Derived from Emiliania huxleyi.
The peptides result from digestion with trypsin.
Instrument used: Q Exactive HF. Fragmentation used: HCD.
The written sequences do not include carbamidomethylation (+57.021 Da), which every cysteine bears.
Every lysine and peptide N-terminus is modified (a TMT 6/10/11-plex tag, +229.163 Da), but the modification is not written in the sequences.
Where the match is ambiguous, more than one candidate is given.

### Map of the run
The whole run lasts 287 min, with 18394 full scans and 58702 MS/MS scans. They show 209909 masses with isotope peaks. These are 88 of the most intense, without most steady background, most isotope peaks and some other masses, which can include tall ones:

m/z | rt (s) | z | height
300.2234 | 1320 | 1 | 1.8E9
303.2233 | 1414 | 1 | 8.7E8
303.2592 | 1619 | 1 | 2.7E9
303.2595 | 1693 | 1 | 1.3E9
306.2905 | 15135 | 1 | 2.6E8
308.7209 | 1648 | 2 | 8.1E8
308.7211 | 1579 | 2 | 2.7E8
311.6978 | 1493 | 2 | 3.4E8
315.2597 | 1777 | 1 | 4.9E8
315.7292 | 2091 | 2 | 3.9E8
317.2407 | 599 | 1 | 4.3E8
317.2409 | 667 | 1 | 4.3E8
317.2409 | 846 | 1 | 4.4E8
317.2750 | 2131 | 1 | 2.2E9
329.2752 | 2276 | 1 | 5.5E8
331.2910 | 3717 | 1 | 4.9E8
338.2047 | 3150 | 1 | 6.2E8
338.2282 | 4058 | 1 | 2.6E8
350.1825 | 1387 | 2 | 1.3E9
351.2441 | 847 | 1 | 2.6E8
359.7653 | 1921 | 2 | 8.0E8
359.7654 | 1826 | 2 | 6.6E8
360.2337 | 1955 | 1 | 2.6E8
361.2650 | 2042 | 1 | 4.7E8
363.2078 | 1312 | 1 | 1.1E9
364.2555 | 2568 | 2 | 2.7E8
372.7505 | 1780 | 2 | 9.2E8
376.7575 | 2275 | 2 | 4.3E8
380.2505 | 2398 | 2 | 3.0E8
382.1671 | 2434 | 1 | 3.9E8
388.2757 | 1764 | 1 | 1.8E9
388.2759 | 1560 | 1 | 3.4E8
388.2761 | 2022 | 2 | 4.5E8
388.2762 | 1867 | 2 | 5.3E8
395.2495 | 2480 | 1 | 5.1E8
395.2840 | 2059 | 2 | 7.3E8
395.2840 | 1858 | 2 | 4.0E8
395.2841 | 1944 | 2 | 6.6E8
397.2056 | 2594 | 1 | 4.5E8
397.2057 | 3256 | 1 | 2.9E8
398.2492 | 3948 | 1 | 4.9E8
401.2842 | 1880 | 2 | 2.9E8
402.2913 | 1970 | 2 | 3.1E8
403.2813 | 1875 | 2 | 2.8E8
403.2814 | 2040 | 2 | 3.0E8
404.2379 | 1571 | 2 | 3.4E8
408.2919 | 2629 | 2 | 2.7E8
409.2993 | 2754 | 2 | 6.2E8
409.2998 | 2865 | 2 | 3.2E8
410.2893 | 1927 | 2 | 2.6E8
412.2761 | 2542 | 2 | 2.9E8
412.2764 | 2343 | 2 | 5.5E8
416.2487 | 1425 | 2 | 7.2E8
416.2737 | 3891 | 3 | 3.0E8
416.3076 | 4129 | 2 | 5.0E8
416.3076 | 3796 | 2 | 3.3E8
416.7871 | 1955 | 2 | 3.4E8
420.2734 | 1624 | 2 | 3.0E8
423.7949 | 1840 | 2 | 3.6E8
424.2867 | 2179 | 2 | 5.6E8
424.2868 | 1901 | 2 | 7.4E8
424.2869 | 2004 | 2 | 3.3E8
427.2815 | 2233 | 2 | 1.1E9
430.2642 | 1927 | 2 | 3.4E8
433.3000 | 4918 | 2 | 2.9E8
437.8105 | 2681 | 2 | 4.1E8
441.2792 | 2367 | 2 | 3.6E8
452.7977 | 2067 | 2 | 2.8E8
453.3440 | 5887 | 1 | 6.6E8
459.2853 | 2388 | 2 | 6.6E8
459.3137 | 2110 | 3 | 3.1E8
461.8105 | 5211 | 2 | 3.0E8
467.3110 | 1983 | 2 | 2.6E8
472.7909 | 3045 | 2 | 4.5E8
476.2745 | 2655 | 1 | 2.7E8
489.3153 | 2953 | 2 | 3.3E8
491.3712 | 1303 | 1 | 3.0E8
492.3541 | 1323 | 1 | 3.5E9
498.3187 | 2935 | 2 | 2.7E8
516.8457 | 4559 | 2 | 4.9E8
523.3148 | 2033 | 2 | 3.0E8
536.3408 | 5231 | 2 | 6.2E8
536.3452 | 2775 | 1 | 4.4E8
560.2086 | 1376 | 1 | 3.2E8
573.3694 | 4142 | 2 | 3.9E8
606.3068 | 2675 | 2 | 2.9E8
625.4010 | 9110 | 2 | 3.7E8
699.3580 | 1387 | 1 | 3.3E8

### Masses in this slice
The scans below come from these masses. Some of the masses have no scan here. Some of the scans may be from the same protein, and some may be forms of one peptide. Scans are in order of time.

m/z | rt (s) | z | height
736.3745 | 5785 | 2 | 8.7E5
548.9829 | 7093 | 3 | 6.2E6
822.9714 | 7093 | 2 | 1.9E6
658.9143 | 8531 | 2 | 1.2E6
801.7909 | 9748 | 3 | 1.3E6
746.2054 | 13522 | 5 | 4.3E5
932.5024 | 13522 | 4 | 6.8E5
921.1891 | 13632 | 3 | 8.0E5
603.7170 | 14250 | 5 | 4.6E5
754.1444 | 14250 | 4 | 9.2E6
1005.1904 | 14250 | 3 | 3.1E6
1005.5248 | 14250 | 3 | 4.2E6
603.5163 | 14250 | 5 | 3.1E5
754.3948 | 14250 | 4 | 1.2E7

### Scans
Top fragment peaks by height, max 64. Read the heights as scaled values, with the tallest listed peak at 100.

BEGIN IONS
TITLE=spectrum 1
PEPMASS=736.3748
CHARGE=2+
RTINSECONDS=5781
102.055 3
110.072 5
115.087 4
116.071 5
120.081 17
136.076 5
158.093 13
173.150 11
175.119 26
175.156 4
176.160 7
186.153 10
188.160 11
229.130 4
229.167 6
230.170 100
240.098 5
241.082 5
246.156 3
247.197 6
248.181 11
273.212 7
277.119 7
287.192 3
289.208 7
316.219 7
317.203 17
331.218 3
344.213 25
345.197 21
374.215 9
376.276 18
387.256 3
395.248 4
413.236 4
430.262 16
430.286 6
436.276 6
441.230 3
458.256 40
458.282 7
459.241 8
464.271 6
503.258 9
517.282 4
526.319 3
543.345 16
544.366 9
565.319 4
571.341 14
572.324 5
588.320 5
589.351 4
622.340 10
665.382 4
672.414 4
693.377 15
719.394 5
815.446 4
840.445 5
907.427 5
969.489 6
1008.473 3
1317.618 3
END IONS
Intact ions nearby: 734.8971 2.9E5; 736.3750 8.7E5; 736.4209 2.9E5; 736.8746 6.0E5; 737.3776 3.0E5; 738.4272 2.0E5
Interpretation: SFTGAFEEQAR
Assignment confidence: 99%
From: AMP-dependent synthetase/ligase domain-containing protein (EMIHUDRAFT_250438, R1D7N8)
Labelled peaks:
m/z 230.17: intact tag
m/z 175.12: y1
m/z 317.20: b1
m/z 120.08: immonium F
m/z 693.38: b5
m/z 158.09: y1-NH3
m/z 622.34: b4
m/z 374.22: y3
m/z 503.26: y4
m/z 289.21: a1
m/z 464.27: b2
m/z 969.49: b7
m/z 436.28: a2
m/z 840.45: b6
m/z 907.43: y8
m/z 665.38: a5
m/z 229.13: y2-NH3
m/z 565.32: b3
m/z 102.06: immonium E
m/z 246.16: y2
m/z 1008.47: y9

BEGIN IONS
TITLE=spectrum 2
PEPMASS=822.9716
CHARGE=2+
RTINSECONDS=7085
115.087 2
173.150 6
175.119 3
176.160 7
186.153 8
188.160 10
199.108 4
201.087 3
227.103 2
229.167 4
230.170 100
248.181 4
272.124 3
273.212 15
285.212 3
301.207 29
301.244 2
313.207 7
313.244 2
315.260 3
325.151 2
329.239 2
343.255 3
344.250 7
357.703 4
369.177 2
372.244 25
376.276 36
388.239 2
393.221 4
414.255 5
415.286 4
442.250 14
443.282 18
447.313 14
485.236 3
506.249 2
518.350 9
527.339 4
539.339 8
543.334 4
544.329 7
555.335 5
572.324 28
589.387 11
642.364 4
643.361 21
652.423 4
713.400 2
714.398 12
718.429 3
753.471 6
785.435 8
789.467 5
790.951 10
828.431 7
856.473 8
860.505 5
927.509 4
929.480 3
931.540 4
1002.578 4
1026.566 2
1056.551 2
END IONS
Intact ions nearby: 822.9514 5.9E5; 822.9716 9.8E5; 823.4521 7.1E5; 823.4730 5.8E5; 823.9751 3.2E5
Interpretation: AAAEAAAAAEAAAK
Assignment confidence: 99%
From: Uncharacterized protein (EMIHUDRAFT_121729, R1CZ51)
Labelled peaks:
m/z 230.17: intact tag
m/z 376.28: y1
m/z 301.21: b1
m/z 572.32: b4
m/z 372.24: b2
m/z 643.36: b5
m/z 443.28: b3
m/z 273.21: a1
m/z 447.31: y2
m/z 714.40: b6
m/z 589.39: y4
m/z 518.35: y3
m/z 785.44: b7
m/z 856.47: b8
m/z 344.25: a2
m/z 544.33: a4
m/z 860.51: y7
m/z 789.47: y6
m/z 931.54: y8
m/z 415.29: a3
m/z 1002.58: y9
m/z 927.51: b9
m/z 718.43: y5
m/z 201.09: internal-AE
m/z 272.12: internal-AAE
m/z 1056.55: b10

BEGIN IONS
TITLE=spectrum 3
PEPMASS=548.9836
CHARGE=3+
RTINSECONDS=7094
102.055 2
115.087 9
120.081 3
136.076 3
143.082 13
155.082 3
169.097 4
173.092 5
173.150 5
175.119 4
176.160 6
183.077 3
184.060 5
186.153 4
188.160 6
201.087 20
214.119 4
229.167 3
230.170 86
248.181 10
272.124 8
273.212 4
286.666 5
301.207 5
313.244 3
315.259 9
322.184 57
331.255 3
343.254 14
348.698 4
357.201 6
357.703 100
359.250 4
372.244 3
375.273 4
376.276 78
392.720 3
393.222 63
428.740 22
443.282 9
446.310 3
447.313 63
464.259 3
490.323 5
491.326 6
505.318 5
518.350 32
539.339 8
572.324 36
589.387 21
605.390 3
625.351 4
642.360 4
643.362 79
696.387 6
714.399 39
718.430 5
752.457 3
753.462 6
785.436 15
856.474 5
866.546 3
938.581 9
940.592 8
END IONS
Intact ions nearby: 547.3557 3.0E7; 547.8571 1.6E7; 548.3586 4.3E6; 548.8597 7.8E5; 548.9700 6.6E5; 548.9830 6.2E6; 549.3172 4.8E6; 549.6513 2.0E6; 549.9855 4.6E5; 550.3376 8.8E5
The same neutral mass as scan 2, at another charge and at about the same time. The peaks in common include that scan's b6, b7, b8, y1, y2, y3, y4 and y5.
Interpretation: AAAEAAAAAEAAAK
Assignment confidence: 99%
From: Uncharacterized protein (EMIHUDRAFT_121729, R1CZ51)
Labelled peaks:
m/z 230.17: intact tag
m/z 643.36: b5
m/z 376.28: y1
m/z 447.31: y2
m/z 714.40: b6
m/z 572.32: b4
m/z 518.35: y3
m/z 589.39: y4
m/z 201.09: internal-AE
m/z 785.44: b7
m/z 143.08: internal-AA
m/z 115.09: internal-AA-CO
m/z 443.28: b3
m/z 272.12: internal-AAE
m/z 696.39: b6-H2O
m/z 173.09: internal-AE-CO
m/z 301.21: b1
m/z 856.47: b8
m/z 718.43: y5
m/z 214.12: internal-AAA
m/z 625.35: b5-H2O
m/z 273.21: a1
m/z 359.25: y1-NH3
m/z 372.24: b2
m/z 183.08: internal-AE-H2O
m/z 102.06: immonium E

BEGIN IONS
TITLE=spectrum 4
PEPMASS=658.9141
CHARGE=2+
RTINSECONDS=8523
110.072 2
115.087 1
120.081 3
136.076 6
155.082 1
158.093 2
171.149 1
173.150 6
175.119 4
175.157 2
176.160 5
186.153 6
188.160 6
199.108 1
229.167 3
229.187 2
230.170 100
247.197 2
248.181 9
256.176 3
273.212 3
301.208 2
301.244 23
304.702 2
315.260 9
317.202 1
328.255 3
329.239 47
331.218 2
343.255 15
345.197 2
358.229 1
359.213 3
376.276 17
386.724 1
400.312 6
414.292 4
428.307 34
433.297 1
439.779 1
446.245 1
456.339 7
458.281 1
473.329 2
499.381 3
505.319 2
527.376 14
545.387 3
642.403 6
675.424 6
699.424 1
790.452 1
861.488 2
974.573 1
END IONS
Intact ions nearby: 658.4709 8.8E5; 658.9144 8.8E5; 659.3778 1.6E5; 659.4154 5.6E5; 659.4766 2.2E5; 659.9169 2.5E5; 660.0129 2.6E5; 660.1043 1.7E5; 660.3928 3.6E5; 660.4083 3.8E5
Interpretation: LLADGLEK
Assignment confidence: 99%
From: AMP-dependent synthetase/ligase domain-containing protein (EMIHUDRAFT_250438, R1D7N8)
Labelled peaks:
m/z 230.17: intact tag
m/z 376.28: y1
m/z 343.26: b1
m/z 527.38: b3
m/z 315.26: a1
m/z 456.34: b2
m/z 675.42: y4
m/z 642.40: b4
m/z 499.38: a3
m/z 505.32: y2
m/z 861.49: y6
m/z 699.42: b5
m/z 974.57: y7
m/z 386.72: y5-H2O++
m/z 790.45: y5

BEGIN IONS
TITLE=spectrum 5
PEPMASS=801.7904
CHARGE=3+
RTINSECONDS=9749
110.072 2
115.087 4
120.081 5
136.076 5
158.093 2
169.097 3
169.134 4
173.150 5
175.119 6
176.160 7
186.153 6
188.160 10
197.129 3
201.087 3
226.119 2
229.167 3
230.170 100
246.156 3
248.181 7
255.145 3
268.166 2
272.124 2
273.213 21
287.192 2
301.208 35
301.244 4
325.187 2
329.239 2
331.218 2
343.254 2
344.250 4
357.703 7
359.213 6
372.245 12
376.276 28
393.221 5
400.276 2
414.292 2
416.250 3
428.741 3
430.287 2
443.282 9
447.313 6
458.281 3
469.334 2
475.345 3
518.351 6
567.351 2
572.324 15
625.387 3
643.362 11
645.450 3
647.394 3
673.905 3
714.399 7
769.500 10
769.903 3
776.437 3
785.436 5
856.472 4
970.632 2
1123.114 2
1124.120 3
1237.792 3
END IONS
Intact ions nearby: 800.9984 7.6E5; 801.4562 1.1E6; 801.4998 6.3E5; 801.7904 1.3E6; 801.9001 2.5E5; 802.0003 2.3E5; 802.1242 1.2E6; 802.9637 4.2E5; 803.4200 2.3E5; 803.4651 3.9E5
Interpretation: AAAEAAAAAEAAAKEEAAK isolated at M+1
Assignment confidence: 99%
From: Uncharacterized protein (EMIHUDRAFT_121729, R1CZ51)
Labelled peaks:
m/z 230.17: intact tag
m/z 301.21: b1
m/z 376.28: y1
m/z 273.21: a1
m/z 572.32: b4
m/z 372.25: b2
m/z 643.36: b5
m/z 443.28: b3
m/z 714.40: b6
m/z 518.35: y3
m/z 447.31: y2
m/z 785.44: b7
m/z 856.47: b8
m/z 344.25: a2
m/z 776.44: y5
m/z 647.39: y4
m/z 673.91: y9++
m/z 567.35: y6++
m/z 272.12: internal-AAE
m/z 430.29: y2-NH3

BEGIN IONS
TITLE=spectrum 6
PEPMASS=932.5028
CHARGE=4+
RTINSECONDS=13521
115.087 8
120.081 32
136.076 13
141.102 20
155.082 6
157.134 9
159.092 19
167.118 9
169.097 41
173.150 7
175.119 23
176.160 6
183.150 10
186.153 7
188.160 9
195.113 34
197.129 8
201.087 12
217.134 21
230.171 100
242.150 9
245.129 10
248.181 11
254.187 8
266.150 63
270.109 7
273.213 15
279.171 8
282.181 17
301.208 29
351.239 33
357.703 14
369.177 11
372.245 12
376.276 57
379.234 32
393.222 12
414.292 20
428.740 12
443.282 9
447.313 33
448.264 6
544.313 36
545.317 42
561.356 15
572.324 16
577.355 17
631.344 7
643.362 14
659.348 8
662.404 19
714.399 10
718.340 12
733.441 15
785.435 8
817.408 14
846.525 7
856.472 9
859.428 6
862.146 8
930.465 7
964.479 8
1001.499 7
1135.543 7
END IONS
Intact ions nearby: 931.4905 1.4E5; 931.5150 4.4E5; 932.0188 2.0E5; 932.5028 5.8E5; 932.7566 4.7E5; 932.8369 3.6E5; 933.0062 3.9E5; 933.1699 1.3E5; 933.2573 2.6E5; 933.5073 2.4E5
Relative to scan 3, the neutral mass is about 2082.05 Da heavier. The peaks in common include that scan's b1, b2, b3, b4, b5, b6, b7 and b8.
Interpretation: AAAEAAAAAEAAAKEEAAKAEAAAAAEAAAAAER
Assignment confidence: 90%
From: Uncharacterized protein (EMIHUDRAFT_121729, R1CZ51)
Labelled peaks:
m/z 230.17: intact tag
m/z 301.21: b1
m/z 175.12: y1
m/z 572.32: b4
m/z 273.21: a1
m/z 643.36: b5
m/z 372.25: b2
m/z 714.40: b6
m/z 856.47: b8
m/z 443.28: b3
m/z 862.15: b21+++
m/z 785.44: b7
m/z 659.35: y7
m/z 930.47: y10
m/z 1001.50: y11
m/z 859.43: y9

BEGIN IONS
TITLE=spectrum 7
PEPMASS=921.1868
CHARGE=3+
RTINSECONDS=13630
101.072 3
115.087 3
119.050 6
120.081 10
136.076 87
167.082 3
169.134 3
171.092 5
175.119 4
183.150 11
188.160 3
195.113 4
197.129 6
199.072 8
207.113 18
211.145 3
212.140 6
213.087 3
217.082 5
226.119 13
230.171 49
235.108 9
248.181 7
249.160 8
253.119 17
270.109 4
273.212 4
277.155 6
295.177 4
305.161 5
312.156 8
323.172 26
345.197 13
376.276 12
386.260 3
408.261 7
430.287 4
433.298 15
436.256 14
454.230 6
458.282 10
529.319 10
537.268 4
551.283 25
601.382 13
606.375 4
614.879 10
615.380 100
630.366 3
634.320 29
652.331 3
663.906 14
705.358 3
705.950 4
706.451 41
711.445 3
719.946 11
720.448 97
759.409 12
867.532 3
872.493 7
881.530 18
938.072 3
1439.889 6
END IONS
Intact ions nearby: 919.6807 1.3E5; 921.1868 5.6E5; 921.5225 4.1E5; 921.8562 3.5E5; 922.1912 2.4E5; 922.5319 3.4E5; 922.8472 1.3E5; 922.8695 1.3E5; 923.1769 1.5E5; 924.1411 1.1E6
Interpretation: DLATEIKPIPPQIDTALYAYA
Assignment confidence: 99%
From: Uncharacterized protein (EMIHUDRAFT_73141, R1CZF2)
Labelled peaks:
m/z 615.38: b7++
m/z 720.45: b9++
m/z 136.08: immonium Y
m/z 230.17: intact tag
m/z 323.17: internal-PPQ
m/z 551.28: internal-PPQID
m/z 881.53: b12++
m/z 253.12: y2
m/z 663.91: b8++
m/z 436.26: internal-IPPQ
m/z 226.12: internal-PQ
m/z 345.20: b1
m/z 759.41: b5
m/z 183.15: internal-PI-CO
m/z 529.32: b3
m/z 458.28: b2
m/z 235.11: y2-H2O
m/z 249.16: internal-LY-CO
m/z 199.07: internal-DT-H2O
m/z 872.49: b6
m/z 454.23: internal-PQID
m/z 277.16: internal-LY
m/z 1439.89: b9
m/z 217.08: internal-DT
m/z 430.29: a2
m/z 606.38: b7-H2O++
m/z 195.11: internal-PP
m/z 101.07: immonium Q
m/z 711.45: b9-H2O++
m/z 652.33: internal-PPQIDT
m/z 630.37: b4
m/z 211.15: internal-PI
m/z 938.07: b13++

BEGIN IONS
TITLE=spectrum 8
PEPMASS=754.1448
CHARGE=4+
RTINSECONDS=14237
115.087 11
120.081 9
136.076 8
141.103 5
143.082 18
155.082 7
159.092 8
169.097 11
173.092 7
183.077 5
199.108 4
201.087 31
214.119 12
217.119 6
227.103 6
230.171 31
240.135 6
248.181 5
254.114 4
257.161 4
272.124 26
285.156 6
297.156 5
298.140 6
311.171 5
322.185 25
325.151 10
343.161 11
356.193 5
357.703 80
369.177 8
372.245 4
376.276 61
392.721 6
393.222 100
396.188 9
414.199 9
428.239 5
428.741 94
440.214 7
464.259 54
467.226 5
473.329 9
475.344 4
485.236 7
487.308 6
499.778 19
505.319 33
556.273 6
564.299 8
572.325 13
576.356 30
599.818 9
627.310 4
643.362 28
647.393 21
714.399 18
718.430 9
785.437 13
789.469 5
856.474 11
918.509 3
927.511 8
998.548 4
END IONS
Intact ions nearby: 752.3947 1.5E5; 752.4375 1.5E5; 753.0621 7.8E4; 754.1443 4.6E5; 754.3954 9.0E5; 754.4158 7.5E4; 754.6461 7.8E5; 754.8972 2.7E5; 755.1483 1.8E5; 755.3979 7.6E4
Interpretation: AAAEAAAAAAEAEAAAAAEAAAAEAAAAEK
Assignment confidence: 99%
From: Uncharacterized protein (EMIHUDRAFT_121729, R1CZ51)
Labelled peaks:
m/z 376.28: y1
m/z 505.32: y2
m/z 230.17: intact tag
m/z 576.36: y3
m/z 643.36: b5
m/z 272.12: internal-AAE
m/z 647.39: y4
m/z 714.40: b6
m/z 572.33: b4
m/z 785.44: b7
m/z 214.12: internal-AAA
m/z 343.16: internal-AAEA
m/z 856.47: b8
m/z 718.43: y5
m/z 927.51: b9
m/z 285.16: internal-AAAA
m/z 487.31: y2-H2O
m/z 789.47: y6
m/z 372.25: b2
m/z 998.55: b10
m/z 254.11: internal-AAE-H2O
m/z 918.51: y7

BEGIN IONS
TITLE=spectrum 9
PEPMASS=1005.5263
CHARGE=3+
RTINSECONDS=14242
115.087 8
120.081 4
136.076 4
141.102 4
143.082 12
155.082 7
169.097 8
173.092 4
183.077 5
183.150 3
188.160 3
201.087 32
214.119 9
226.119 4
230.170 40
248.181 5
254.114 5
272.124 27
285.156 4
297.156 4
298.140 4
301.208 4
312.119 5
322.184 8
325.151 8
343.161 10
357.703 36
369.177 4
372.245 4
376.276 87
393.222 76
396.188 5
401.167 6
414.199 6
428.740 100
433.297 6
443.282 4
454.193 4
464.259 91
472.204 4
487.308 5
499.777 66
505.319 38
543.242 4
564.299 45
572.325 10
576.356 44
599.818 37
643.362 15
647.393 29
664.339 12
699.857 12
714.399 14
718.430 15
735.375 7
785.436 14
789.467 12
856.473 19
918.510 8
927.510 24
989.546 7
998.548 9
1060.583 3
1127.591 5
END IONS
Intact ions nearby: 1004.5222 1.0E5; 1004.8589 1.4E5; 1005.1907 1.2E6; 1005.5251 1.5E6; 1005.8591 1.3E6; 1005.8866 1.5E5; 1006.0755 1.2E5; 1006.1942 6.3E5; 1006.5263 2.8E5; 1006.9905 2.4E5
Interpretation: AAAEAAAAAAEAEAAAAAEAAAAEAAAAEK isolated at M+1
Assignment confidence: 99%
From: Uncharacterized protein (EMIHUDRAFT_121729, R1CZ51)
Labelled peaks:
m/z 376.28: y1
m/z 576.36: y3
m/z 230.17: intact tag
m/z 505.32: y2
m/z 647.39: y4
m/z 272.12: internal-AAE
m/z 927.51: b9
m/z 856.47: b8
m/z 643.36: b5
m/z 718.43: y5
m/z 785.44: b7
m/z 714.40: b6
m/z 789.47: y6
m/z 572.33: b4
m/z 343.16: internal-AAEA
m/z 998.55: b10
m/z 214.12: internal-AAA
m/z 918.51: y7
m/z 989.55: y8
m/z 401.17: internal-AEAE
m/z 487.31: y2-H2O
m/z 254.11: internal-AAE-H2O
m/z 1127.59: b11
m/z 443.28: b3
m/z 301.21: b1
m/z 372.25: b2
m/z 285.16: internal-AAAA
m/z 1060.58: y9

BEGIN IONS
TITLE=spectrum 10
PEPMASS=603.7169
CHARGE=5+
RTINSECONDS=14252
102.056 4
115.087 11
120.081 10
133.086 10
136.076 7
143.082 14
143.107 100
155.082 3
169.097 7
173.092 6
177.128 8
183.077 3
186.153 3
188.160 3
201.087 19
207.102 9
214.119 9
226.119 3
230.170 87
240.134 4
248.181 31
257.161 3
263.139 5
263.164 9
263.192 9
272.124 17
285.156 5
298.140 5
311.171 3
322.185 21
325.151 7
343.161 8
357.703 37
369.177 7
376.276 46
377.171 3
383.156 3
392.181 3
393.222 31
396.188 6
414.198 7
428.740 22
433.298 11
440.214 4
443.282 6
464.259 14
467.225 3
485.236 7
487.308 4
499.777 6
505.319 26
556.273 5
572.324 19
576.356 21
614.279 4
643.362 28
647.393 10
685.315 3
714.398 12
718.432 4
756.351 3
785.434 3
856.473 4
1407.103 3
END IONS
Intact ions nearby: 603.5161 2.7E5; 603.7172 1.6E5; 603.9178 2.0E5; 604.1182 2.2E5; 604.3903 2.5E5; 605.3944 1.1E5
Interpretation: AAAEAAAAAAEAEAAAAAEAAAAEAAAAEK isolated at M+1
Assignment confidence: 90%
From: Uncharacterized protein (EMIHUDRAFT_121729, R1CZ51)
Labelled peaks:
m/z 230.17: intact tag
m/z 376.28: y1
m/z 643.36: b5
m/z 505.32: y2
m/z 576.36: y3
m/z 572.32: b4
m/z 272.12: internal-AAE
m/z 714.40: b6
m/z 647.39: y4
m/z 214.12: internal-AAA
m/z 343.16: internal-AAEA
m/z 443.28: b3
m/z 285.16: internal-AAAA
m/z 856.47: b8
m/z 718.43: y5
m/z 102.06: immonium E
m/z 487.31: y2-H2O
m/z 785.43: b7

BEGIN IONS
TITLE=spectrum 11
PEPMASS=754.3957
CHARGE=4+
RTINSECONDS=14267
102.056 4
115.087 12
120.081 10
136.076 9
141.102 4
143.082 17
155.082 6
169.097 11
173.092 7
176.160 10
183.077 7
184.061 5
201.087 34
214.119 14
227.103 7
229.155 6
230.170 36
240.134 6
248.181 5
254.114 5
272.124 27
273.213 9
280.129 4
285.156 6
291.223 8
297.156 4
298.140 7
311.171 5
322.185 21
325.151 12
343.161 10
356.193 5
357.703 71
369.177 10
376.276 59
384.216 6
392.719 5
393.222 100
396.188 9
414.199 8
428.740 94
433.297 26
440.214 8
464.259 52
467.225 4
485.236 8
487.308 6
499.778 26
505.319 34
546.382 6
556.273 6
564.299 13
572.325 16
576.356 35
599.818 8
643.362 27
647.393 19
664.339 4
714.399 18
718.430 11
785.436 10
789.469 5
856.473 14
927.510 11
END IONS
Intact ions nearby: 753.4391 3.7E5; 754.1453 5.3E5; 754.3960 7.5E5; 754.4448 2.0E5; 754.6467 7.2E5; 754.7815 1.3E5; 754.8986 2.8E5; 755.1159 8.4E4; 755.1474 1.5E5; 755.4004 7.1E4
Interpretation: AAAEAAAAAAEAEAAAAAEAAAAEAAAAEK isolated at M+1
Assignment confidence: 90%
From: Uncharacterized protein (EMIHUDRAFT_121729, R1CZ51)
Labelled peaks:
m/z 376.28: y1
m/z 230.17: intact tag
m/z 576.36: y3
m/z 505.32: y2
m/z 643.36: b5
m/z 272.12: internal-AAE
m/z 647.39: y4
m/z 714.40: b6
m/z 572.33: b4
m/z 214.12: internal-AAA
m/z 856.47: b8
m/z 927.51: b9
m/z 718.43: y5
m/z 785.44: b7
m/z 343.16: internal-AAEA
m/z 273.21: a1
m/z 285.16: internal-AAAA
m/z 487.31: y2-H2O
m/z 254.11: internal-AAE-H2O
m/z 789.47: y6
m/z 102.06: immonium E

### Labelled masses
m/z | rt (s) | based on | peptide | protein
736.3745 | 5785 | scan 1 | SFTGAFEEQAR | AMP-dependent synthetase/ligase domain-containing protein (R1D7N8)
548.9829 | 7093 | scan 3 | AAAEAAAAAEAAAK | Uncharacterized protein (R1CZ51)
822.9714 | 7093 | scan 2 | AAAEAAAAAEAAAK | Uncharacterized protein (R1CZ51)
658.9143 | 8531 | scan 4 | LLADGLEK | AMP-dependent synthetase/ligase domain-containing protein (R1D7N8)
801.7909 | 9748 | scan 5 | AAAEAAAAAEAAAKEEAAK isolated at M+1 | Uncharacterized protein (R1CZ51)
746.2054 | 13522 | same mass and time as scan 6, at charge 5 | AAAEAAAAAEAAAKEEAAKAEAAAAAEAAAAAER | Uncharacterized protein (R1CZ51)
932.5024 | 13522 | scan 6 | AAAEAAAAAEAAAKEEAAKAEAAAAAEAAAAAER | Uncharacterized protein (R1CZ51)
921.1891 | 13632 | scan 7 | DLATEIKPIPPQIDTALYAYA | Uncharacterized protein (R1CZF2)
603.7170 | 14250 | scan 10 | AAAEAAAAAAEAEAAAAAEAAAAEAAAAEK isolated at M+1 | Uncharacterized protein (R1CZ51)
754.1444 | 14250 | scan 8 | AAAEAAAAAAEAEAAAAAEAAAAEAAAAEK | Uncharacterized protein (R1CZ51)
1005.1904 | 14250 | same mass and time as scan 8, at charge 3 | AAAEAAAAAAEAEAAAAAEAAAAEAAAAEK | Uncharacterized protein (R1CZ51)
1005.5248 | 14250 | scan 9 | AAAEAAAAAAEAEAAAAAEAAAAEAAAAEK isolated at M+1 | Uncharacterized protein (R1CZ51)
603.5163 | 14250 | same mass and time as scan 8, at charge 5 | AAAEAAAAAAEAEAAAAAEAAAAEAAAAEK | Uncharacterized protein (R1CZ51)
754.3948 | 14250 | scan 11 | AAAEAAAAAAEAEAAAAAEAAAAEAAAAEK isolated at M+1 | Uncharacterized protein (R1CZ51)

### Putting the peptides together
- Scans 1 and 4: 2 peptides of AMP-dependent synthetase/ligase domain-containing protein (EMIHUDRAFT_250438, R1D7N8). These scans cover residues 9-19 and 113-120 of its 745 residues.
- Scans 2, 3, 5, 6, 8, 9, 10 and 11: 4 peptides of Uncharacterized protein (EMIHUDRAFT_121729, R1CZ51). These scans cover residues 112-141 and 147-180 of its 241 residues.